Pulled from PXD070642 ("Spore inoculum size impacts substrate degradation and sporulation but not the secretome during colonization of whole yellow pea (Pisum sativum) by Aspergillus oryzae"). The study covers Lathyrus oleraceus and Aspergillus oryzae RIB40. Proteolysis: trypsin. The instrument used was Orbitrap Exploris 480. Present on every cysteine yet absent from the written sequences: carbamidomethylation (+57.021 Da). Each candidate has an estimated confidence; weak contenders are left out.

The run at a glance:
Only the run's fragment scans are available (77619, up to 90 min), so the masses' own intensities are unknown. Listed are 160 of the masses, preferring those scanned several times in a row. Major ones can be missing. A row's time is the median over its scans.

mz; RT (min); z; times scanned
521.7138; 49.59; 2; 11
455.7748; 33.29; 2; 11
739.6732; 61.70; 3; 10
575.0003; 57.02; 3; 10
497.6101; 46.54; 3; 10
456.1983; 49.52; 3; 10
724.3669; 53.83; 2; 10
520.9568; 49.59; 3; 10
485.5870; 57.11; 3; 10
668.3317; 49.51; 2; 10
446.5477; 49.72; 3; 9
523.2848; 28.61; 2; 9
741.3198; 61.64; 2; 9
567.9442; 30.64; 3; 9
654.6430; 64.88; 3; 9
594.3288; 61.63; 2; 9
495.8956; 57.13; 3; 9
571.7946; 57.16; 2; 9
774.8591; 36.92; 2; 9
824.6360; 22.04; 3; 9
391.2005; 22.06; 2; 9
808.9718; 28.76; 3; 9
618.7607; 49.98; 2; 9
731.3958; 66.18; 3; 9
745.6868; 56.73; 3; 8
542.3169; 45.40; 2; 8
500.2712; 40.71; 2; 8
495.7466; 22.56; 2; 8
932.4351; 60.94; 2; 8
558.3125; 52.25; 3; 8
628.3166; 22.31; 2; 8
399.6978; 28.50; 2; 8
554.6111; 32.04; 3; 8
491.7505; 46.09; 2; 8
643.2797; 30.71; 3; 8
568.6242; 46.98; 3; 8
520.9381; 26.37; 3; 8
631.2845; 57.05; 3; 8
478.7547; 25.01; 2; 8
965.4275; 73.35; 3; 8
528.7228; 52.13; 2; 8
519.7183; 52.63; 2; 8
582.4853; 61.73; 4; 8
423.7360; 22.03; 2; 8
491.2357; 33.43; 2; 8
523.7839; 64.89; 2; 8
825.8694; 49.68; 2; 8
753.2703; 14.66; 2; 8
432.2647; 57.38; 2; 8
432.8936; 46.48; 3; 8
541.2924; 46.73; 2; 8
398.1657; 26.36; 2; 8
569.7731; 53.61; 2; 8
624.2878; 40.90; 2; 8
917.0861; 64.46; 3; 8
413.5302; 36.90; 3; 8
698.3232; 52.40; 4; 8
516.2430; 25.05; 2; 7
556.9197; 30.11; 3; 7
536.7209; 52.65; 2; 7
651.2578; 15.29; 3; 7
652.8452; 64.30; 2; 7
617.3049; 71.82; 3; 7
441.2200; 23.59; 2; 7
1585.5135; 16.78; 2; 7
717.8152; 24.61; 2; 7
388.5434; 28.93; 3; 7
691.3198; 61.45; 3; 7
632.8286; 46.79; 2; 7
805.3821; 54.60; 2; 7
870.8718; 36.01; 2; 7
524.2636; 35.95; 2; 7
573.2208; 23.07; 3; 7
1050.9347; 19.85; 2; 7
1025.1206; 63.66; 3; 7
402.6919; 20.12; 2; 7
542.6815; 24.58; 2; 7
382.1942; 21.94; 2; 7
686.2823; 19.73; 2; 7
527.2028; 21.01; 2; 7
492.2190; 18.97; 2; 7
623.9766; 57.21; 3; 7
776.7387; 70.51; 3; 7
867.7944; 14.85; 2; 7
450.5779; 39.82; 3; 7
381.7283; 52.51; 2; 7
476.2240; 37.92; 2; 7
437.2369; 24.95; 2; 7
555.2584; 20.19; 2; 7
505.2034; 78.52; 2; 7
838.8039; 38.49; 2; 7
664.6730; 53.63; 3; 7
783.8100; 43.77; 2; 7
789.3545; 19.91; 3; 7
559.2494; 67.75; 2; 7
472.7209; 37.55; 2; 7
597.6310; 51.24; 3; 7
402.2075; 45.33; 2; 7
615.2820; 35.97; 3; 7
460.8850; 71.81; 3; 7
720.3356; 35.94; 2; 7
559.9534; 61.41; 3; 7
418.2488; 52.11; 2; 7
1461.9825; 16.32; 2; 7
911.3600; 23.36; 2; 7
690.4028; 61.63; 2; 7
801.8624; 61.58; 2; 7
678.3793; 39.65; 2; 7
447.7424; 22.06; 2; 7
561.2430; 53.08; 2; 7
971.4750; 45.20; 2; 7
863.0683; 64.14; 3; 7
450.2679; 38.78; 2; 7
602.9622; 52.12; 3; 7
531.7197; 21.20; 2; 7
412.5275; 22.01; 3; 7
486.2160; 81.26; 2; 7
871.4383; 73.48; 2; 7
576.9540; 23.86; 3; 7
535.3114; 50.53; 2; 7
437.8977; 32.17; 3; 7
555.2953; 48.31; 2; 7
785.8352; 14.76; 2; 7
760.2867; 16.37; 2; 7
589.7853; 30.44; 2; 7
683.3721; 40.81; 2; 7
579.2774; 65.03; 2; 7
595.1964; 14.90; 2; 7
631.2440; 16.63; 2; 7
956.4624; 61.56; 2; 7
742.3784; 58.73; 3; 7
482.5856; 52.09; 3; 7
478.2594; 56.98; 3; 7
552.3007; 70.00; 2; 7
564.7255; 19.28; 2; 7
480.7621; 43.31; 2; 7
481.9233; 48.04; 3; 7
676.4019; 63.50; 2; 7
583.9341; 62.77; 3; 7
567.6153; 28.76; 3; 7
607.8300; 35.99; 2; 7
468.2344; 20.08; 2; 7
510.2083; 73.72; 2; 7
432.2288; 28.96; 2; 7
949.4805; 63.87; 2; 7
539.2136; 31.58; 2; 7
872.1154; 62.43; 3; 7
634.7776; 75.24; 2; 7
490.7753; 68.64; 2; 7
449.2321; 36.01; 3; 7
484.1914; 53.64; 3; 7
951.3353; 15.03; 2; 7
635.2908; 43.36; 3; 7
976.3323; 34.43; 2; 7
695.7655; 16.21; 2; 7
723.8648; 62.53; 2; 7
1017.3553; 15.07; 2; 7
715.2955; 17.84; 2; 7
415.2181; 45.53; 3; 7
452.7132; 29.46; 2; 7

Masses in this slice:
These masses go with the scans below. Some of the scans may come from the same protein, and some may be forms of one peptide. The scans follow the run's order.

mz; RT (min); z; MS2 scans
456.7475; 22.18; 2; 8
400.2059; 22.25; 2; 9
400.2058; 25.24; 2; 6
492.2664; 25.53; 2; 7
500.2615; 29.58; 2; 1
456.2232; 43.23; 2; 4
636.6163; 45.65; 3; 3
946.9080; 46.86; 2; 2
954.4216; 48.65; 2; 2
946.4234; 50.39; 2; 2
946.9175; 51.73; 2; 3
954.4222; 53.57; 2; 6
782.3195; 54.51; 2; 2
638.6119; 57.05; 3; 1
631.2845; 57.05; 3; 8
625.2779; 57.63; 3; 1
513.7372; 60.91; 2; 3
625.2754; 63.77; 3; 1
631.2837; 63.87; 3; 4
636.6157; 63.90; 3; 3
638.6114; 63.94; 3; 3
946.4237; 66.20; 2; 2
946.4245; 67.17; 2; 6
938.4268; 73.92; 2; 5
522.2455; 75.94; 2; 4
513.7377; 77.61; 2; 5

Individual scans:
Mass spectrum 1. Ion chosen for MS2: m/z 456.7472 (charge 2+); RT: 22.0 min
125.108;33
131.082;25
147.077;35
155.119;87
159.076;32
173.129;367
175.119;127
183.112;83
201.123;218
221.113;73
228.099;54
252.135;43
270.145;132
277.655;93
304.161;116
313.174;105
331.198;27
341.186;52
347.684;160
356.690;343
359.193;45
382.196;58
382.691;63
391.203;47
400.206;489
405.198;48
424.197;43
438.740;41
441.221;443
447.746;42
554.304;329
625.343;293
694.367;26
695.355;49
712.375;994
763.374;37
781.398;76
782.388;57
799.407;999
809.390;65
Call: LSSALHER
Assignment confidence: 99%
From: Alpha-amylase A type-3 (amy3, P0C1B4) (or a close relative)
What each peak is:
175.119  y1 +R
304.161  y2 +E
441.221  y3 +H
554.304  y4 +L
277.655  y4^2+
625.343  y5 +A
313.174  y5^2+
712.375  y6 +S
356.690  y6^2+
799.407  y7 +S
400.206  y7^2+
201.123  b2 +LS
359.193  b4 +SA
424.197  y3-NH3
694.367  y6-H2O
695.355  y6-NH3
347.684  y6-H2O^2+
781.398  y7-H2O
782.388  y7-NH3
391.203  y7-H2O^2+
183.112  b2-H2O
270.145  b3-H2O
341.186  b4-H2O
173.129  a2
331.198  a4
447.746  parent-H2O^2+
131.082  internal-SA-CO
159.076  internal-SA

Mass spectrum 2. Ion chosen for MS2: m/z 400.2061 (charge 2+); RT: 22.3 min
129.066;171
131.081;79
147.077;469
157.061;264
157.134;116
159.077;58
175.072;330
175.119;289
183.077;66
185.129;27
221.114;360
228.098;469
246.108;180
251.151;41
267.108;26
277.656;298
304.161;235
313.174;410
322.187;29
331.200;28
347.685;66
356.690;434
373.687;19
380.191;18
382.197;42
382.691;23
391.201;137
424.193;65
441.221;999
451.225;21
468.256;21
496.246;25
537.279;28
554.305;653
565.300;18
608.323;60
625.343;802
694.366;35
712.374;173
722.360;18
Compared with scan 1, this peptide measures about 113.08 Da lighter. Recurring here: that scan's y2, y3, y4, y4^2+, y5, y5^2+, y6 and y6^2+. Moved by the same mass: scan 1's b4 to 246.108 (b3 here).
Call: SSALHER
Assignment confidence: 99%
From: Alpha-amylase A type-3 (amy3, P0C1B4) (or a close relative)
What each peak is:
175.119  y1 +R
304.161  y2 +E
441.221  y3 +H
554.305  y4 +L
277.656  y4^2+
625.343  y5 +A
313.174  y5^2+
712.374  y6 +S
356.690  y6^2+
175.072  b2 +SS
246.108  b3 +A
496.246  b5 +LH
424.193  y3-NH3
537.279  y4-NH3
694.366  y6-H2O
347.685  y6-H2O^2+
157.061  b2-H2O
228.098  b3-H2O
147.077  a2
468.256  a5
391.201  parent-H2O^2+
131.081  internal-SA-CO
157.134  internal-AL-CO
159.077  internal-SA
185.129  internal-AL
251.151  internal-LH
267.108  internal-HE
322.187  internal-ALH
380.191  internal-LHE

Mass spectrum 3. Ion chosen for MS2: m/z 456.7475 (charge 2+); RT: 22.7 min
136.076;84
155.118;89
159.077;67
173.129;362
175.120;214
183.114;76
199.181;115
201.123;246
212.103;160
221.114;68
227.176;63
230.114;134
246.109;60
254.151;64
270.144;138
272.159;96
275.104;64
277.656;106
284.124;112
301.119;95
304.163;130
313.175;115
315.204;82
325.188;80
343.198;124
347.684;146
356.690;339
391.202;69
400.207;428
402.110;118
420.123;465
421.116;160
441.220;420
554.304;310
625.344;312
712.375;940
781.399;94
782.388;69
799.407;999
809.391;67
Same precursor as scan 1. Recurring here: scan 1's y4, y4^2+, y5, y5^2+, y6, y6^2+, y7 and y7^2+.
Call: LSSALHER
Assignment confidence: 99%
From: Alpha-amylase A type-3 (amy3, P0C1B4) (or a close relative)
What each peak is:
175.120  y1 +R
304.163  y2 +E
441.220  y3 +H
554.304  y4 +L
277.656  y4^2+
625.344  y5 +A
313.175  y5^2+
712.375  y6 +S
356.690  y6^2+
799.407  y7 +S
400.207  y7^2+
201.123  b2 +LS
347.684  y6-H2O^2+
781.399  y7-H2O
782.388  y7-NH3
391.202  y7-H2O^2+
183.114  b2-H2O
270.144  b3-H2O
173.129  a2
159.077  internal-SA
246.109  internal-SSA
254.151  internal-SAL-H2O
272.159  internal-SAL

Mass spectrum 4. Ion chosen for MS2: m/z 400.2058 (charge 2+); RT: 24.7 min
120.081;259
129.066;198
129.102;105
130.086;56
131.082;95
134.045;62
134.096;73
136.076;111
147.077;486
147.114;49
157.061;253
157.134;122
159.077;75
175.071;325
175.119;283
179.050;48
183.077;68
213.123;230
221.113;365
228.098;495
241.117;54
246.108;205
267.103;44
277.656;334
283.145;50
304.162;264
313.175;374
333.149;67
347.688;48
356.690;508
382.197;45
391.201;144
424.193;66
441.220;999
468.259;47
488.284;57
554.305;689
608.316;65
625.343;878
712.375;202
Same precursor as scan 2, but 2 min later. Shared peaks include that scan's y2, y3, y4, y4^2+, y5, y5^2+, y6 and y6^2+.
Call: SSALHER
Assignment confidence: 99%
From: Alpha-amylase A type-3 (amy3, P0C1B4) (or a close relative)
What each peak is:
175.119  y1 +R
304.162  y2 +E
441.220  y3 +H
554.305  y4 +L
277.656  y4^2+
625.343  y5 +A
313.175  y5^2+
712.375  y6 +S
356.690  y6^2+
175.071  b2 +SS
246.108  b3 +A
424.193  y3-NH3
608.316  y5-NH3
347.688  y6-H2O^2+
157.061  b2-H2O
228.098  b3-H2O
147.077  a2
391.201  parent-H2O^2+
131.082  internal-SA-CO
159.077  internal-SA

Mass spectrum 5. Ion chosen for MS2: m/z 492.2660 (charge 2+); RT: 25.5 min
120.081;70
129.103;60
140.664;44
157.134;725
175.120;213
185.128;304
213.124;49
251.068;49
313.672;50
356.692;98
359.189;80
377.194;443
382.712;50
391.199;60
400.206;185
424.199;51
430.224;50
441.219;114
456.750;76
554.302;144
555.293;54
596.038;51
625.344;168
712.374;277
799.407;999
Compared with scan 3, this peptide measures about 71.04 Da heavier. Shared peaks include scan 3's y1, y3, y4, y5, y6, y6^2+, y7 and y7^2+.
Call: ALSSALHER
Assignment confidence: 99%
From: Alpha-amylase A type-3 (amy3, P0C1B4) (or a close relative)
What each peak is:
175.120  y1 +R
441.219  y3 +HE
554.302  y4 +L
625.344  y5 +A
712.374  y6 +S
356.692  y6^2+
799.407  y7 +S
400.206  y7^2+
456.750  y8^2+ +L
185.128  b2 +AL
359.189  b4 +SS
430.224  b5 +A
424.199  y3-NH3
391.199  y7-H2O^2+
157.134  a2

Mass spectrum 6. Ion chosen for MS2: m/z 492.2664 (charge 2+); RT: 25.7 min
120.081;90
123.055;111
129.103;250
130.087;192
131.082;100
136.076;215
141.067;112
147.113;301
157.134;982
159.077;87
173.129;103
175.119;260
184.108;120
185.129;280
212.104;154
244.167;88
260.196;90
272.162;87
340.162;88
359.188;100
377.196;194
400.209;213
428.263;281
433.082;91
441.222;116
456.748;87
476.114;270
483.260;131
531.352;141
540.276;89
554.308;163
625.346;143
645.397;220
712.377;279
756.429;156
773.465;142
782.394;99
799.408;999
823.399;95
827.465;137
The same precursor as scan 5 and at about the same time. The peaks in common include that scan's y1, y3, y4, y5, y6, y7, y7^2+ and y8^2+.
Call: ALSSALHER
Assignment confidence: 99%
From: Alpha-amylase A type-3 (amy3, P0C1B4) (or a close relative)
What each peak is:
175.119  y1 +R
441.222  y3 +HE
554.308  y4 +L
625.346  y5 +A
712.377  y6 +S
799.408  y7 +S
400.209  y7^2+
456.748  y8^2+ +L
185.129  b2 +AL
272.162  b3 +S
359.188  b4 +S
782.394  y7-NH3
157.134  a2
244.167  a3
483.260  parent-H2O^2+
131.082  internal-SA-CO
141.067  internal-SA-H2O
159.077  internal-SA

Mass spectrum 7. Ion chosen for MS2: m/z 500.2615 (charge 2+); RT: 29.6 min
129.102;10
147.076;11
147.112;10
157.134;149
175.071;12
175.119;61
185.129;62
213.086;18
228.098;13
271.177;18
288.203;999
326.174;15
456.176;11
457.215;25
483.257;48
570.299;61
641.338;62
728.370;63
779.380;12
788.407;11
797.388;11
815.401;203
Relative to scan 6, this peptide measures about 15.99 Da heavier. Shared peaks include that scan's b2 and y1. Shifted by that mass: that scan's y3 to 457.215, y4 to 570.299, y5 to 641.338, y6 to 728.370, y7 to 815.401.
Call: ALSSALH(+15.99)ER
Assignment confidence: 75%
From: Alpha-amylase A type-3 (amy3, P0C1B4) (or a close relative), if the peptide is right
What each peak is:
175.119  y1 +R
457.215  y3 +H(+15.99)E
570.299  y4 +L
641.338  y5 +A
728.370  y6 +S
815.401  y7 +S
185.129  b2 +AL
797.388  y7-H2O
157.134  a2

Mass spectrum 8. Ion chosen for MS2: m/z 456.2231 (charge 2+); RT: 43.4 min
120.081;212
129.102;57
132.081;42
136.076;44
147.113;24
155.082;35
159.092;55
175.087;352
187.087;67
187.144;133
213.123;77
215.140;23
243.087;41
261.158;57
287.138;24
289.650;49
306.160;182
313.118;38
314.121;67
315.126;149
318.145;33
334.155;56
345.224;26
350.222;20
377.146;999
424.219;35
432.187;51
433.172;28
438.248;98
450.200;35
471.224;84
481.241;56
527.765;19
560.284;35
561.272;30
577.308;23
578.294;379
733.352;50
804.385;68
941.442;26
Call: FWPGYNK
Assignment confidence: 99%
From: Alpha-amylase A type-3 (amy3, P0C1B4) (or a close relative)
What each peak is:
147.113  y1 +K
261.158  y2 +N
424.219  y3 +Y
481.241  y4 +G
578.294  y5 +P
289.650  y5^2+
334.155  b2 +FW
129.102  y1-H2O
561.272  y5-NH3
306.160  a2
318.145  internal-PGY
432.187  internal-PGYN
120.081  F immonium
136.076  Y immonium
159.092  W immonium

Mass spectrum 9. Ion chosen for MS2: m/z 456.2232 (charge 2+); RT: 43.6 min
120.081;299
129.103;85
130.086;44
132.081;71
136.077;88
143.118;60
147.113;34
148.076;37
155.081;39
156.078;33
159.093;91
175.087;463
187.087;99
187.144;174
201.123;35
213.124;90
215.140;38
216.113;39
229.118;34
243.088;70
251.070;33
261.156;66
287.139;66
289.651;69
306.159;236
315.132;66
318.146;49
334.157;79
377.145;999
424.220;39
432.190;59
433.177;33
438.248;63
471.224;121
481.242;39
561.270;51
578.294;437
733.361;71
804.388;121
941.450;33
Same precursor as scan 8 and at about the same time. The peaks in common include scan 8's b2, y1, y2, y3, y4, y5 and y5^2+.
Call: FWPGYNK
Assignment confidence: 99%
From: Alpha-amylase A type-3 (amy3, P0C1B4) (or a close relative)
What each peak is:
147.113  y1 +K
261.156  y2 +N
424.220  y3 +Y
481.242  y4 +G
578.294  y5 +P
289.651  y5^2+
334.157  b2 +FW
129.103  y1-H2O
130.086  y1-NH3
561.270  y5-NH3
306.159  a2
318.146  internal-PGY
432.190  internal-PGYN
120.081  F immonium
136.077  Y immonium
159.093  W immonium

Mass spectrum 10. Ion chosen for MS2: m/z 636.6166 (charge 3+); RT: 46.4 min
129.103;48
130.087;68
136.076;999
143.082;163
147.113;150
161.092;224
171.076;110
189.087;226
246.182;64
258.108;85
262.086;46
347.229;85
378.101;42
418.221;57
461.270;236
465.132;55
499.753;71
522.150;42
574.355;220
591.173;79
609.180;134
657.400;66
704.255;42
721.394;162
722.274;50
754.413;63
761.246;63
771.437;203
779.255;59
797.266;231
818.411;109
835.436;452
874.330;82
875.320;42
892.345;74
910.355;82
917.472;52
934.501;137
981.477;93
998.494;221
Call: STSGSM(+15.99)DDLYNM(+15.99)INTVK
Assignment confidence: 99%
From: Alpha-amylase A type-3 (amy3, P0C1B4) (or a close relative)
What each peak is:
147.113  y1 +K
246.182  y2 +V
347.229  y3 +T
461.270  y4 +N
574.355  y5 +I
721.394  y6 +M(+15.99)
835.436  y7 +N
418.221  y7^2+
998.494  y8 +Y
499.753  y8^2+
189.087  b2 +ST
797.266  b8
910.355  b9 +L
129.103  y1-H2O
130.087  y1-NH3
771.437  y7-CH4SO
818.411  y7-NH3
934.501  y8-CH4SO
981.477  y8-NH3
171.076  b2-H2O
258.108  b3-H2O
779.255  b8-H2O
892.345  b9-H2O
161.092  a2
262.086  internal-NM(+15.99)
465.132  internal-SM(+15.99)DD
136.076  Y immonium

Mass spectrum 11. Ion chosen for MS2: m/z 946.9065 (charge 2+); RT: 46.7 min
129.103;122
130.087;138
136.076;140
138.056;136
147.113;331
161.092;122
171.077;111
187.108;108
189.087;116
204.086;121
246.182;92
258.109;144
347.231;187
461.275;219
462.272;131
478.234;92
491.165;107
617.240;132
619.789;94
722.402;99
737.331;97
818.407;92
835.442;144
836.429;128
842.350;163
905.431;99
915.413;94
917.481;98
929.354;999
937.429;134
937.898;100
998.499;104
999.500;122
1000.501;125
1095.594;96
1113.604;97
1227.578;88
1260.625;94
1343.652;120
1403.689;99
Call: STSGSMDDLYN(+0.98)M(+15.99)INTVK
Assignment confidence: 45%
Lower-ranked matches: STSGSMDDLYNM(+15.99)INTVK picked at isotope +1 - 5%
Deamidation and a 13C precursor both add about 1 Da.
From: Alpha-amylase A type-3 (amy3, P0C1B4) (or a close relative), if the peptide is right
What each peak is (first sequence):
147.113  y1 +K
246.182  y2 +V
347.231  y3 +T
461.275  y4 +N
836.429  y7 +N(+0.98)M(+15.99)I
999.500  y8 +Y
737.331  y12^2+
189.087  b2 +ST
129.103  y1-H2O
130.087  y1-NH3
818.407  y7-H2O
171.077  b2-H2O
258.109  b3-H2O
161.092  a2
136.076  Y immonium
1000.501  y8 13C

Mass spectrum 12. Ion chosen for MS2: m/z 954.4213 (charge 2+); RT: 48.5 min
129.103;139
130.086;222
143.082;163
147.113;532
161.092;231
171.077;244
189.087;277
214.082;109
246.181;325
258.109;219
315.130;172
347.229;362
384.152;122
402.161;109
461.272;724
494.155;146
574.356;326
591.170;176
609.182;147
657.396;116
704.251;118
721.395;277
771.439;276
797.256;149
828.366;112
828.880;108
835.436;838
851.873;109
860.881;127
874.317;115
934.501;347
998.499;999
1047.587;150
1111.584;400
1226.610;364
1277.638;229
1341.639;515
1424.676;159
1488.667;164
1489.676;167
Same neutral mass as scan 10, in a different charge state, but 2 min later. Recurring here: scan 10's y1, y2, y3, y4, y5, y6, y7 and y8.
Call: STSGSM(+15.99)DDLYNM(+15.99)INTVK
Assignment confidence: 99%
From: Alpha-amylase A type-3 (amy3, P0C1B4) (or a close relative)
What each peak is:
147.113  y1 +K
246.181  y2 +V
347.229  y3 +T
461.272  y4 +N
574.356  y5 +I
721.395  y6 +M(+15.99)
835.436  y7 +N
998.499  y8 +Y
1111.584  y9 +L
1226.610  y10 +D
1341.639  y11 +D
1488.667  y12 +M(+15.99)
189.087  b2 +ST
797.256  b8
129.103  y1-H2O
130.086  y1-NH3
657.396  y6-CH4SO
771.439  y7-CH4SO
934.501  y8-CH4SO
1047.587  y9-CH4SO
1277.638  y11-CH4SO
1424.676  y12-CH4SO
851.873  y15-NH3^2+
171.077  b2-H2O
258.109  b3-H2O
315.130  b4-H2O
402.161  b5-H2O
161.092  a2
1489.676  y12 13C

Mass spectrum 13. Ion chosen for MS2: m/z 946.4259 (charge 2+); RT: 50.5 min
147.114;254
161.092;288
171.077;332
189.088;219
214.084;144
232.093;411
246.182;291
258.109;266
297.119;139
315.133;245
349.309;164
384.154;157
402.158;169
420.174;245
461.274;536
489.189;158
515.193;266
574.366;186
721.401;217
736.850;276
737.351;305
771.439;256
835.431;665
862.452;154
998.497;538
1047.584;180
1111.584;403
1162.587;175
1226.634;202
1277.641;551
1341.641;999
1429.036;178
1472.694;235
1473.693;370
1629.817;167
Compared with scan 10, this peptide measures about 15.99 Da lighter. The peaks in common include scan 10's b2, y1, y2, y4, y5, y6, y7 and y8.
Call: STSGSMDDLYNM(+15.99)INTVK
Assignment confidence: 99%
From: Alpha-amylase A type-3 (amy3, P0C1B4) (or a close relative)
What each peak is:
147.114  y1 +K
246.182  y2 +V
461.274  y4 +NT
574.366  y5 +I
721.401  y6 +M(+15.99)
835.431  y7 +N
998.497  y8 +Y
1111.584  y9 +L
1341.641  y11 +DD
1472.694  y12 +M
736.850  y12^2+
189.088  b2 +ST
420.174  b5 +SGS
771.439  y7-CH4SO
1047.584  y9-CH4SO
1277.641  y11-CH4SO
171.077  b2-H2O
258.109  b3-H2O
315.133  b4-H2O
402.158  b5-H2O
161.092  a2
214.084  internal-SGS-H2O
232.093  internal-SGS
737.351  y12^2+ 13C
1473.693  y12 13C

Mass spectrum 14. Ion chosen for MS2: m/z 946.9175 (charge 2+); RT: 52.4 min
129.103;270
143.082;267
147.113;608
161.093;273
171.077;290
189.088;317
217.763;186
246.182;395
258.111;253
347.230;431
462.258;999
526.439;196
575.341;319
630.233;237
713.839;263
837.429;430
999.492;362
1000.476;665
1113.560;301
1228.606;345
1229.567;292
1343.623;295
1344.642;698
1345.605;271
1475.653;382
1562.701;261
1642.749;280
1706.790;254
Compared with scan 13, the neutral mass is about 0.98 Da heavier. Shared peaks include scan 13's b2, y1 and y2. Shifted by that mass: scan 13's y4 to 462.258, y5 to 575.341, y8 to 999.492.
Call: STSGSMDDLYNM(+15.99)IN(+0.98)TVK
Assignment confidence: 85%
From: Alpha-amylase A type-3 (amy3, P0C1B4) (or a close relative)
What each peak is:
147.113  y1 +K
246.182  y2 +V
347.230  y3 +T
462.258  y4 +N(+0.98)
575.341  y5 +I
999.492  y8 +YNM(+15.99)
189.088  b2 +ST
129.103  y1-H2O
171.077  b2-H2O
258.111  b3-H2O
161.093  a2

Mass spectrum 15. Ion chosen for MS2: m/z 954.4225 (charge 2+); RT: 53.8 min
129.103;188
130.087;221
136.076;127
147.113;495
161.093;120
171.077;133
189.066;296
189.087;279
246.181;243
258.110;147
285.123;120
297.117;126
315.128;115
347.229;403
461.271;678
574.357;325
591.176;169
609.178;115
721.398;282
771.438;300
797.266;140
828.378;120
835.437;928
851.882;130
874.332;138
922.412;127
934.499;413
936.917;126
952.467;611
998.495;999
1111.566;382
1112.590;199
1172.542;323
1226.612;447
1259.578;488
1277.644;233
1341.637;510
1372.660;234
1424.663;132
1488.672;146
Same precursor as scan 12, but 5 min later. Shared peaks include scan 12's y4, y5, y6, y7, y8, y10, y11 and y12.
Call: STSGSM(+15.99)DDLYNM(+15.99)INTVK
Assignment confidence: 99%
From: Alpha-amylase A type-3 (amy3, P0C1B4) (or a close relative)
What each peak is:
147.113  y1 +K
246.181  y2 +V
347.229  y3 +T
461.271  y4 +N
574.357  y5 +I
721.398  y6 +M(+15.99)
835.437  y7 +N
998.495  y8 +Y
1226.612  y10 +DL
1341.637  y11 +D
1488.672  y12 +M(+15.99)
189.087  b2 +ST
797.266  b8
129.103  y1-H2O
130.087  y1-NH3
771.438  y7-CH4SO
934.499  y8-CH4SO
1277.644  y11-CH4SO
851.882  y15-NH3^2+
171.077  b2-H2O
258.110  b3-H2O
315.128  b4-H2O
161.093  a2
136.076  Y immonium

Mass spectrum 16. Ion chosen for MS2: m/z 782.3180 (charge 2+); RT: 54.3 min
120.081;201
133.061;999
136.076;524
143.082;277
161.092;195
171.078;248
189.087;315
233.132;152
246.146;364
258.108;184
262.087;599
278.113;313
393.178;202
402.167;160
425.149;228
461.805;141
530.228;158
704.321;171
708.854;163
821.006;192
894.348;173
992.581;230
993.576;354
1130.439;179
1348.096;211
Relative to scan 13, the neutral mass is about 328.22 Da lighter. Recurring here: that scan's b2. Shifted by that mass: scan 13's y4 to 133.061 (y1 here), y5 to 246.146 (y2 here), y6 to 393.178 (y3 here).
Call: STSGSMDDLYNM(+15.99)IN
Assignment confidence: 85%
From: Alpha-amylase A type-3 (amy3, P0C1B4) (or a close relative)
What each peak is:
133.061  y1 +N
246.146  y2 +I
393.178  y3 +M(+15.99)
189.087  b2 +ST
894.348  b9
171.078  b2-H2O
258.108  b3-H2O
402.167  b5-H2O
161.092  a2
262.087  internal-NM(+15.99)
278.113  internal-YN
425.149  internal-YNM(+15.99)
136.076  Y immonium

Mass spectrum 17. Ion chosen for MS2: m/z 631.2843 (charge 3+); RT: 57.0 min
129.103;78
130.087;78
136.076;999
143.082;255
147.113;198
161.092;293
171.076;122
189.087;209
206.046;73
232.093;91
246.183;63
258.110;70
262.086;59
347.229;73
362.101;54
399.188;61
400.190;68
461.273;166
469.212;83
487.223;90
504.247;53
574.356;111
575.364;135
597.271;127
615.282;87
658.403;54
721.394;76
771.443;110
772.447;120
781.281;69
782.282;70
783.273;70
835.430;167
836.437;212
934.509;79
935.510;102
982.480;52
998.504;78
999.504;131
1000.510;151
The same neutral mass as scan 13, at another charge, but 6 min later. Shared peaks include that scan's b2, y1, y2, y4, y5, y6, y7 and y8.
Call: STSGSMDDLYNM(+15.99)INTVK
Assignment confidence: 99%
From: Alpha-amylase A type-3 (amy3, P0C1B4) (or a close relative)
What each peak is:
147.113  y1 +K
246.183  y2 +V
347.229  y3 +T
461.273  y4 +N
574.356  y5 +I
721.394  y6 +M(+15.99)
835.430  y7 +N
998.504  y8 +Y
189.087  b2 +ST
781.281  b8
129.103  y1-H2O
130.087  y1-NH3
771.443  y7-CH4SO
171.076  b2-H2O
258.110  b3-H2O
161.092  a2
232.093  internal-SGS
262.086  internal-NM(+15.99)
362.101  internal-MDD
136.076  Y immonium
782.282  b8 13C

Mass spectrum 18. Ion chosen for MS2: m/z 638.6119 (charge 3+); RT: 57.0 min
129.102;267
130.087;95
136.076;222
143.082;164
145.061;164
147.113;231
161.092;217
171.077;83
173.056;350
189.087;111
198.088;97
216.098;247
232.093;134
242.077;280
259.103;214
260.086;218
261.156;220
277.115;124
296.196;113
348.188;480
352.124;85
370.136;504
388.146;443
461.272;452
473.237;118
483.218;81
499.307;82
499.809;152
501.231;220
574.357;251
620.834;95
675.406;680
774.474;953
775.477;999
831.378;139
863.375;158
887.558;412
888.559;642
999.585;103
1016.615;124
Call: STSGSMDDLYNM(+15.99)INTVK with a sodium ion in place of a proton (+21.982 Da); the site is not settled
Assignment confidence: 25%
Lower-ranked matches: STSGSM(+15.99)DDLYNMINTVK and a sodium ion in place of a proton (+21.982 Da), position not fixed by the fragments - 15%
The site of the modification is ambiguous.
From: Alpha-amylase A type-3 (amy3, P0C1B4) (or a close relative), if the peptide is right
What each peak is (first sequence):
147.113  y1 +K
461.272  y4 +NTV
574.357  y5 +I
863.375  y15^2+
189.087  b2 +ST
129.102  y1-H2O
130.087  y1-NH3
831.378  y15-CH4SO^2+
171.077  b2-H2O
161.092  a2
136.076  Y immonium

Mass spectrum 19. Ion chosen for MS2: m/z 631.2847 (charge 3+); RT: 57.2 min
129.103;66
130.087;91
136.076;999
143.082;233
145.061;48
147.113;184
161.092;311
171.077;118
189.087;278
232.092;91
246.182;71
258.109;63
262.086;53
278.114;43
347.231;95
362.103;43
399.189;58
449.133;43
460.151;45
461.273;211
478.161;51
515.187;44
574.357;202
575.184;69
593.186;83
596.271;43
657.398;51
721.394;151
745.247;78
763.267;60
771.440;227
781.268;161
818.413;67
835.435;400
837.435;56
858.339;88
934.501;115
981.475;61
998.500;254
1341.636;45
The same precursor as scan 17 and at about the same time. The peaks in common include that scan's y1, y2, y3, y4, y5, y6, y7 and y8.
Call: STSGSMDDLYNM(+15.99)INTVK
Assignment confidence: 99%
From: Alpha-amylase A type-3 (amy3, P0C1B4) (or a close relative)
What each peak is:
147.113  y1 +K
246.182  y2 +V
347.231  y3 +T
461.273  y4 +N
574.357  y5 +I
721.394  y6 +M(+15.99)
835.435  y7 +N
998.500  y8 +Y
1341.636  y11 +DDL
189.087  b2 +ST
781.268  b8
129.103  y1-H2O
130.087  y1-NH3
657.398  y6-CH4SO
771.440  y7-CH4SO
818.413  y7-NH3
934.501  y8-CH4SO
981.475  y8-NH3
171.077  b2-H2O
258.109  b3-H2O
161.092  a2
145.061  internal-SG
232.092  internal-SGS
262.086  internal-NM(+15.99)
278.114  internal-YN
362.103  internal-MDD
449.133  internal-SMDD
136.076  Y immonium

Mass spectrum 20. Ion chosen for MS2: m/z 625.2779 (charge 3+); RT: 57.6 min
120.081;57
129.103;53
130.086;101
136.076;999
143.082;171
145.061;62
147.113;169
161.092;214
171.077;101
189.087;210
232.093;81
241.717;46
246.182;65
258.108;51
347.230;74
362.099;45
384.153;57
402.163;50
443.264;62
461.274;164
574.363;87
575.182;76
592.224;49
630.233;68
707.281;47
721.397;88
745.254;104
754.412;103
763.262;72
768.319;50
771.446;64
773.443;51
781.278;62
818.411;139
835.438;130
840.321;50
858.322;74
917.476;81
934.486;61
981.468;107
Call: STSGS(-18.01)MDDLYNM(+15.99)INTVK
Assignment confidence: 40%
Lower-ranked matches: STS(-18.01)GSMDDLYNM(+15.99)INTVK - 30%
The site of the modification is ambiguous.
From: Alpha-amylase A type-3 (amy3, P0C1B4) (or a close relative), if the peptide is right
What each peak is (first sequence):
147.113  y1 +K
246.182  y2 +V
347.230  y3 +T
461.274  y4 +N
574.363  y5 +I
721.397  y6 +M(+15.99)
835.438  y7 +N
189.087  b2 +ST
402.163  b5 +SGS(-18.01)
763.262  b8 +MDD
129.103  y1-H2O
130.086  y1-NH3
443.264  y4-H2O
818.411  y7-NH3
981.468  y8-NH3
171.077  b2-H2O
258.108  b3-H2O
384.153  b5-H2O
745.254  b8-H2O
858.322  b9-H2O
161.092  a2
145.061  internal-SG
136.076  Y immonium

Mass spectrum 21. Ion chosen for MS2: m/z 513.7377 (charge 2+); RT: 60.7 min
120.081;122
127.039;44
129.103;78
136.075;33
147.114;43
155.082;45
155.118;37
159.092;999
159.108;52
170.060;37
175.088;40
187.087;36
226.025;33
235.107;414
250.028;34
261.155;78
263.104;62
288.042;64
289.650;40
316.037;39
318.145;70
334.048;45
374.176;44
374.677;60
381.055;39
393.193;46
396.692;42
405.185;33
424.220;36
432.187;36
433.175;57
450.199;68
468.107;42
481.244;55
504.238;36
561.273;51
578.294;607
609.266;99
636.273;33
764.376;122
Against scan 9, the neutral mass is about 115.03 Da heavier. Recurring here: scan 9's y1, y2, y3, y4, y5 and y5^2+.
Call: DFWPGYNK
Assignment confidence: 99%
From: Alpha-amylase A type-3 (amy3, P0C1B4) (or a close relative)
What each peak is:
147.114  y1 +K
261.155  y2 +N
424.220  y3 +Y
481.244  y4 +G
578.294  y5 +P
289.650  y5^2+
764.376  y6 +W
263.104  b2 +DF
129.103  y1-H2O
561.273  y5-NH3
374.176  y6-NH3^2+
235.107  a2
155.082  internal-PG
318.145  internal-PGY
432.187  internal-PGYN
120.081  F immonium
136.075  Y immonium
159.092  W immonium

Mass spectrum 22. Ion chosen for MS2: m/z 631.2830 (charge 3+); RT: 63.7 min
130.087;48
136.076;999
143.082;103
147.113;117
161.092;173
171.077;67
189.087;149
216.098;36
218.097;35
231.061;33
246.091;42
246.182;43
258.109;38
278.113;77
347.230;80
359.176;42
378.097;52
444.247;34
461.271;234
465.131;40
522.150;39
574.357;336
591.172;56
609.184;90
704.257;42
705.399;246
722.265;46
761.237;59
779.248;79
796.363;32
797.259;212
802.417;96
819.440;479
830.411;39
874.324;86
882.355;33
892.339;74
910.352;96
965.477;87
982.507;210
Same precursor as scan 17, but 7 min later. A modification may sit on another residue here, which would move the fragments between the two sites. The peaks in common include that scan's b2, y1, y2, y3, y4 and y5.
Call: STSGSM(+15.99)DDLYNMINTVK
Assignment confidence: 99%
From: Alpha-amylase A type-3 (amy3, P0C1B4) (or a close relative)
What each peak is:
147.113  y1 +K
246.182  y2 +V
347.230  y3 +T
461.271  y4 +N
574.357  y5 +I
705.399  y6 +M
819.440  y7 +N
982.507  y8 +Y
189.087  b2 +ST
797.259  b8
910.352  b9 +L
130.087  y1-NH3
444.247  y4-NH3
802.417  y7-NH3
965.477  y8-NH3
171.077  b2-H2O
258.109  b3-H2O
779.248  b8-H2O
892.339  b9-H2O
161.092  a2
882.355  a9
216.098  internal-NT
218.097  internal-NM-CO
231.061  internal-DD
246.091  internal-NM
278.113  internal-YN
359.176  internal-NMI
378.097  internal-M(+15.99)DD
465.131  internal-SM(+15.99)DD
136.076  Y immonium

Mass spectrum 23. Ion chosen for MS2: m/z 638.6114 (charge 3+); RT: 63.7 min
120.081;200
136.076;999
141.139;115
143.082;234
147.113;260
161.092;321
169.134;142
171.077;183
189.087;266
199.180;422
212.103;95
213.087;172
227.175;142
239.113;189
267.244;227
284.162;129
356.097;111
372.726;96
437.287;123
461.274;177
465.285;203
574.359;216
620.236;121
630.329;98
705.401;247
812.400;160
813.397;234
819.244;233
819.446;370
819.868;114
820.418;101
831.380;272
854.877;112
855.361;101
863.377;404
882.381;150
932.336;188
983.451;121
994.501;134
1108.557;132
Compared with scan 15, the neutral mass is about 5.98 Da heavier. The peaks in common include scan 15's b2, y1, y4 and y5.
Call: STSGSM(+15.99)DDLYNMINTVK and a sodium ion in place of a proton (+21.982 Da), position not fixed by the fragments
Assignment confidence: 90%
From: Alpha-amylase A type-3 (amy3, P0C1B4) (or a close relative)
What each peak is:
147.113  y1 +K
461.274  y4 +NTV
574.359  y5 +I
705.401  y6 +M
819.446  y7 +N
819.868  y14^2+
863.377  y15^2+ +S
189.087  b2 +ST
819.244  b8
932.336  b9 +L
831.380  y15-CH4SO^2+
854.877  y15-NH3^2+
171.077  b2-H2O
161.092  a2
136.076  Y immonium

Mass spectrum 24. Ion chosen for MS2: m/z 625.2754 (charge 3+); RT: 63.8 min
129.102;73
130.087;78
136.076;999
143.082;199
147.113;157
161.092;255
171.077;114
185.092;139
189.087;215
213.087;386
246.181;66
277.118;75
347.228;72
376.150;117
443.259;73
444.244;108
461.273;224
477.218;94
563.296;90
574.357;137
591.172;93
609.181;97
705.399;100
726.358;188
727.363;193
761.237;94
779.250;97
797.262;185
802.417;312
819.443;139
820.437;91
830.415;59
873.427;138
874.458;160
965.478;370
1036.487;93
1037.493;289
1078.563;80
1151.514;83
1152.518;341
Call: STSGSM(+15.99)D(-18.01)DLYNMINTVK
Assignment confidence: 20%
Lower-ranked matches: STSGSM(+15.99)DD(-18.01)LYNMINTVK - 20%; STS(-18.01)GSM(+15.99)DDLYNMINTVK - 20%; STSGS(-18.01)M(+15.99)DDLYNMINTVK - 20%
The site of the modification is ambiguous.
From: Alpha-amylase A type-3 (amy3, P0C1B4) (or a close relative)
What each peak is (first sequence):
147.113  y1 +K
246.181  y2 +V
347.228  y3 +T
461.273  y4 +N
574.357  y5 +I
705.399  y6 +M
819.443  y7 +N
189.087  b2 +ST
779.250  b8
129.102  y1-H2O
130.087  y1-NH3
443.259  y4-H2O
444.244  y4-NH3
802.417  y7-NH3
965.478  y8-NH3
1078.563  y9-NH3
171.077  b2-H2O
761.237  b8-H2O
161.092  a2
136.076  Y immonium

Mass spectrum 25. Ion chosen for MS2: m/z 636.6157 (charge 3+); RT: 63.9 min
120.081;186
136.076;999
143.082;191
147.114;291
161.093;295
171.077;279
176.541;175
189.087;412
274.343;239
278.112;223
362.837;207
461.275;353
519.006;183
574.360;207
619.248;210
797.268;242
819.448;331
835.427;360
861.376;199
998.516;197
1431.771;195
The same precursor as scan 10, but 18 min later. Shared peaks include that scan's b2, b8, y1, y4 and y5.
Call: STSGSM(+15.99)DDLYNM(+15.99)INTVK
Assignment confidence: 90%
From: Alpha-amylase A type-3 (amy3, P0C1B4) (or a close relative)
What each peak is:
147.114  y1 +K
461.275  y4 +NTV
574.360  y5 +I
189.087  b2 +ST
797.268  b8
171.077  b2-H2O
161.093  a2
136.076  Y immonium

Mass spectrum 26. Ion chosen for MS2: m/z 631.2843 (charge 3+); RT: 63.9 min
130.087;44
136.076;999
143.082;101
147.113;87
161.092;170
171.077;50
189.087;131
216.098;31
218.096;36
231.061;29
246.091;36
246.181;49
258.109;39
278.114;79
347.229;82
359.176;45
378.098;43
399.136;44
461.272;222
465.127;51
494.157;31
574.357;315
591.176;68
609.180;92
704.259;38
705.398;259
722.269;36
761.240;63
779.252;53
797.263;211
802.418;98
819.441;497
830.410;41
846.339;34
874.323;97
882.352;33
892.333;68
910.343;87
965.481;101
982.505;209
Same precursor as scan 17, but 7 min later. A modification may sit on another residue here, which would move the fragments between the two sites. Shared peaks include scan 17's b2, y1, y2, y3, y4 and y5.
Call: STSGSM(+15.99)DDLYNMINTVK
Assignment confidence: 99%
From: Alpha-amylase A type-3 (amy3, P0C1B4) (or a close relative)
What each peak is:
147.113  y1 +K
246.181  y2 +V
347.229  y3 +T
461.272  y4 +N
574.357  y5 +I
705.398  y6 +M
819.441  y7 +N
982.505  y8 +Y
189.087  b2 +ST
797.263  b8
910.343  b9 +L
130.087  y1-NH3
802.418  y7-NH3
965.481  y8-NH3
171.077  b2-H2O
258.109  b3-H2O
779.252  b8-H2O
892.333  b9-H2O
161.092  a2
882.352  a9
216.098  internal-NT
218.096  internal-NM-CO
231.061  internal-DD
246.091  internal-NM
278.114  internal-YN
359.176  internal-NMI
378.098  internal-M(+15.99)DD
465.127  internal-SM(+15.99)DD
136.076  Y immonium

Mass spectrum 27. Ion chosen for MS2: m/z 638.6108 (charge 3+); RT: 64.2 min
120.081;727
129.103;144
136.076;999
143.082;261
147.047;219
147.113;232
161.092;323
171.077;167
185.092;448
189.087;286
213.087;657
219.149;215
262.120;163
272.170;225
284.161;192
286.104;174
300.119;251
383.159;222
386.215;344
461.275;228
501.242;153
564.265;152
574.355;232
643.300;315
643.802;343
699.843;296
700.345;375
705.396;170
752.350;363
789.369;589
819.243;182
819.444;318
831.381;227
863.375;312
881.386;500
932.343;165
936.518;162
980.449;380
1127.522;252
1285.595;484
The same precursor as scan 23 and at about the same time. Shared peaks include scan 23's b2, b8, y1, y4, y5, y6, y7 and y15^2+.
Call: STSGSM(+15.99)DDLYNMINTVK with a sodium ion in place of a proton (+21.982 Da) (unlocalised)
Assignment confidence: 90%
From: Alpha-amylase A type-3 (amy3, P0C1B4) (or a close relative)
What each peak is:
147.113  y1 +K
461.275  y4 +NTV
574.355  y5 +I
705.396  y6 +M
819.444  y7 +N
863.375  y15^2+
189.087  b2 +ST
819.243  b8
129.103  y1-H2O
831.381  y15-CH4SO^2+
171.077  b2-H2O
161.092  a2
136.076  Y immonium

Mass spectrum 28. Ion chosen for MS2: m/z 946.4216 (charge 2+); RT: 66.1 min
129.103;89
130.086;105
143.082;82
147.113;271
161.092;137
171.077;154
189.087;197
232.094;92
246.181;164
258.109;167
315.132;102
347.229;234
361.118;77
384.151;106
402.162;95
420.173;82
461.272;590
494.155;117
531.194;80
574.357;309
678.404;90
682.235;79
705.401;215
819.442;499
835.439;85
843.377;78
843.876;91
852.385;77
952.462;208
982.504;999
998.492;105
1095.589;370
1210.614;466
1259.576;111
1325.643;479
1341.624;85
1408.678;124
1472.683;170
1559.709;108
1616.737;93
The same neutral mass as scan 22, at another charge, but 2 min later. The peaks in common include scan 22's y1, y2, y3, y4, y5, y6, y7 and y8.
Call: STSGSM(+15.99)DDLYNMINTVK
Assignment confidence: 99%
From: Alpha-amylase A type-3 (amy3, P0C1B4) (or a close relative)
What each peak is:
147.113  y1 +K
246.181  y2 +V
347.229  y3 +T
461.272  y4 +N
574.357  y5 +I
705.401  y6 +M
819.442  y7 +N
982.504  y8 +Y
1095.589  y9 +L
1210.614  y10 +D
1325.643  y11 +D
1472.683  y12 +M(+15.99)
1559.709  y13 +S
1616.737  y14 +G
852.385  y15^2+ +S
189.087  b2 +ST
420.173  b5 +SGS
682.235  b7 +M(+15.99)D
129.103  y1-H2O
130.086  y1-NH3
1408.678  y12-CH4SO
843.377  y15-H2O^2+
843.876  y15-NH3^2+
171.077  b2-H2O
258.109  b3-H2O
315.132  b4-H2O
402.162  b5-H2O
161.092  a2
232.094  internal-SGS

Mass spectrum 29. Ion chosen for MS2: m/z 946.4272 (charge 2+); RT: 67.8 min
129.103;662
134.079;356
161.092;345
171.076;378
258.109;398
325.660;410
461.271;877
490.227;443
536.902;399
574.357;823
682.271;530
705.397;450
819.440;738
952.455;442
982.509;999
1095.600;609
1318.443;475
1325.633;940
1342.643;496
The same neutral mass as scan 26, at another charge, but 4 min later. Shared peaks include that scan's y4, y5, y6, y7 and y8.
Call: STSGSM(+15.99)DDLYNMINTVK
Assignment confidence: 90%
From: Alpha-amylase A type-3 (amy3, P0C1B4) (or a close relative)
What each peak is:
461.271  y4
574.357  y5 +I
705.397  y6 +M
819.440  y7 +N
982.509  y8 +Y
1095.600  y9 +L
1325.633  y11 +DD
129.103  y1-H2O
171.076  b2-H2O
258.109  b3-H2O
161.092  a2

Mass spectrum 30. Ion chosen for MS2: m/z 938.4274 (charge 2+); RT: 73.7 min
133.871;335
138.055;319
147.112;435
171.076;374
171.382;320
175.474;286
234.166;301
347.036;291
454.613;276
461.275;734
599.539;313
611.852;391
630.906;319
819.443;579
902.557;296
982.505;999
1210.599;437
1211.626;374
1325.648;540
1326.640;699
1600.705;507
Against scan 22, the neutral mass is about 15.99 Da lighter. Recurring here: that scan's y1, y4, y7 and y8.
Call: STSGSMDDLYNMINTVK
Assignment confidence: 90%
From: Alpha-amylase A type-3 (amy3, P0C1B4) (or a close relative)
What each peak is:
147.112  y1 +K
461.275  y4 +NTV
819.443  y7 +NMI
982.505  y8 +Y
1210.599  y10 +DL
1325.648  y11 +D
1600.705  y14 +GSM
171.076  b2-H2O
1326.640  y11 13C

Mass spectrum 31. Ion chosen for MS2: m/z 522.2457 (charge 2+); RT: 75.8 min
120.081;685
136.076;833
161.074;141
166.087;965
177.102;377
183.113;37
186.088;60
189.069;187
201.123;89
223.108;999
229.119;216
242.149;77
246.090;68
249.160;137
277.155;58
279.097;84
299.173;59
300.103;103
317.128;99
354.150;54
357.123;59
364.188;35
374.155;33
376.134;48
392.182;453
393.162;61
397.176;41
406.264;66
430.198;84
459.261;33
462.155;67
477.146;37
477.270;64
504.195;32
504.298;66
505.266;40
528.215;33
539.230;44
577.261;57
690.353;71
Call: LDYIQGMGF
Assignment confidence: 99%
From: Alpha-amylase A type-3 (amy3, P0C1B4) (or a close relative)
What each peak is:
166.087  y1 +F
223.108  y2 +G
354.150  y3 +M
539.230  y5 +QG
229.119  b2 +LD
392.182  b3 +Y
505.266  b4 +I
690.353  b6 +QG
393.162  y4-H2O
201.123  a2
364.188  a3
477.270  a4
161.074  internal-GM-CO
186.088  internal-QG
189.069  internal-GM
242.149  internal-IQ
246.090  internal-GMG
249.160  internal-YI-CO
277.155  internal-YI
279.097  internal-DY
299.173  internal-IQG
317.128  internal-QGM
120.081  F immonium
136.076  Y immonium

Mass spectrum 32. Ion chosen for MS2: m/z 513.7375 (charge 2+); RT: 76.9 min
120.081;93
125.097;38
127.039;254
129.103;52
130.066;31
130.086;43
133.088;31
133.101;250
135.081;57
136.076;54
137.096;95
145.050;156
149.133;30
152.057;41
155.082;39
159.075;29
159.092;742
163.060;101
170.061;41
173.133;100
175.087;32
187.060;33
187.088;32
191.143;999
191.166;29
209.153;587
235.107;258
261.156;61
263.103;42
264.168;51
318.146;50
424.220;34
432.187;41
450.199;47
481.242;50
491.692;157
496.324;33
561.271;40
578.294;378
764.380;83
Same precursor as scan 21, but 16 min later. Recurring here: that scan's b2, y2, y3, y4, y5 and y6.
Call: DFWPGYNK
Assignment confidence: 99%
From: Alpha-amylase A type-3 (amy3, P0C1B4) (or a close relative)
What each peak is:
261.156  y2 +NK
424.220  y3 +Y
481.242  y4 +G
578.294  y5 +P
764.380  y6 +W
263.103  b2 +DF
129.103  y1-H2O
130.086  y1-NH3
561.271  y5-NH3
235.107  a2
318.146  internal-PGY
432.187  internal-PGYN
120.081  F immonium
136.076  Y immonium
159.092  W immonium

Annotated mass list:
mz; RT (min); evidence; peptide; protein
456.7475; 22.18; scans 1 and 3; LSSALHER; amy3 (or a close relative)
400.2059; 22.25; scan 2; SSALHER; amy3 (or a close relative)
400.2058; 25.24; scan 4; SSALHER; amy3 (or a close relative)
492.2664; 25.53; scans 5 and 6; ALSSALHER; amy3 (or a close relative)
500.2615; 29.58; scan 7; ALSSALH(+15.99)ER (uncertain); amy3 (or a close relative), if the peptide is right
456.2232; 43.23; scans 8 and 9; FWPGYNK; amy3 (or a close relative)
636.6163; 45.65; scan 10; STSGSM(+15.99)DDLYNM(+15.99)INTVK; amy3 (or a close relative)
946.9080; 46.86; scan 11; STSGSMDDLYN(+0.98)M(+15.99)INTVK (only a guess); amy3 (or a close relative), if the peptide is right
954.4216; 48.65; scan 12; STSGSM(+15.99)DDLYNM(+15.99)INTVK; amy3 (or a close relative)
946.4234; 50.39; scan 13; STSGSMDDLYNM(+15.99)INTVK; amy3 (or a close relative)
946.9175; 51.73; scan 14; STSGSMDDLYNM(+15.99)IN(+0.98)TVK; amy3 (or a close relative)
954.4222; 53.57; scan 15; STSGSM(+15.99)DDLYNM(+15.99)INTVK; amy3 (or a close relative)
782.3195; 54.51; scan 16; STSGSMDDLYNM(+15.99)IN; amy3 (or a close relative)
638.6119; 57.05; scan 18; STSGSMDDLYNM(+15.99)INTVK plus a sodium ion in place of a proton (+21.982 Da), site not determined (only a guess); amy3 (or a close relative), if the peptide is right
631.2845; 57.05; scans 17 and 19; STSGSMDDLYNM(+15.99)INTVK; amy3 (or a close relative)
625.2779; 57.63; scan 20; STSGS(-18.01)MDDLYNM(+15.99)INTVK (only a guess); amy3 (or a close relative), if the peptide is right
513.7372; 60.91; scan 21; DFWPGYNK; amy3 (or a close relative)
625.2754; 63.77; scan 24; STSGSM(+15.99)D(-18.01)DLYNMINTVK (site uncertain); amy3 (or a close relative)
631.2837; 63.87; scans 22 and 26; STSGSM(+15.99)DDLYNMINTVK; amy3 (or a close relative)
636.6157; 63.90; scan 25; STSGSM(+15.99)DDLYNM(+15.99)INTVK; amy3 (or a close relative)
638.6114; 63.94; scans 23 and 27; STSGSM(+15.99)DDLYNMINTVK + a sodium ion in place of a proton (+21.982 Da) (site open); amy3 (or a close relative)
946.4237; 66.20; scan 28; STSGSM(+15.99)DDLYNMINTVK; amy3 (or a close relative)
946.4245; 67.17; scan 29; STSGSM(+15.99)DDLYNMINTVK; amy3 (or a close relative)
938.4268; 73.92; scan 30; STSGSMDDLYNMINTVK; amy3 (or a close relative)
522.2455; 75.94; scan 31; LDYIQGMGF; amy3 (or a close relative)
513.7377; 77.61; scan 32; DFWPGYNK; amy3 (or a close relative)

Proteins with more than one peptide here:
- Scans 1, 2, 3, 4, 5, 6, 8, 9, 10, 12, 13, 14, 15, 16, 17, 19, 21, 22, 23, 24, 25, 26, 27, 28, 29, 30, 31 and 32: 8 peptides of Alpha-amylase A type-3 (amy3, P0C1B4). These scans cover residues 70-78, 123-131, 235-242 and 285-301 of its 499 residues. Each could also come from a close relative. Scans 7, 11, 18 and 20 may belong here too.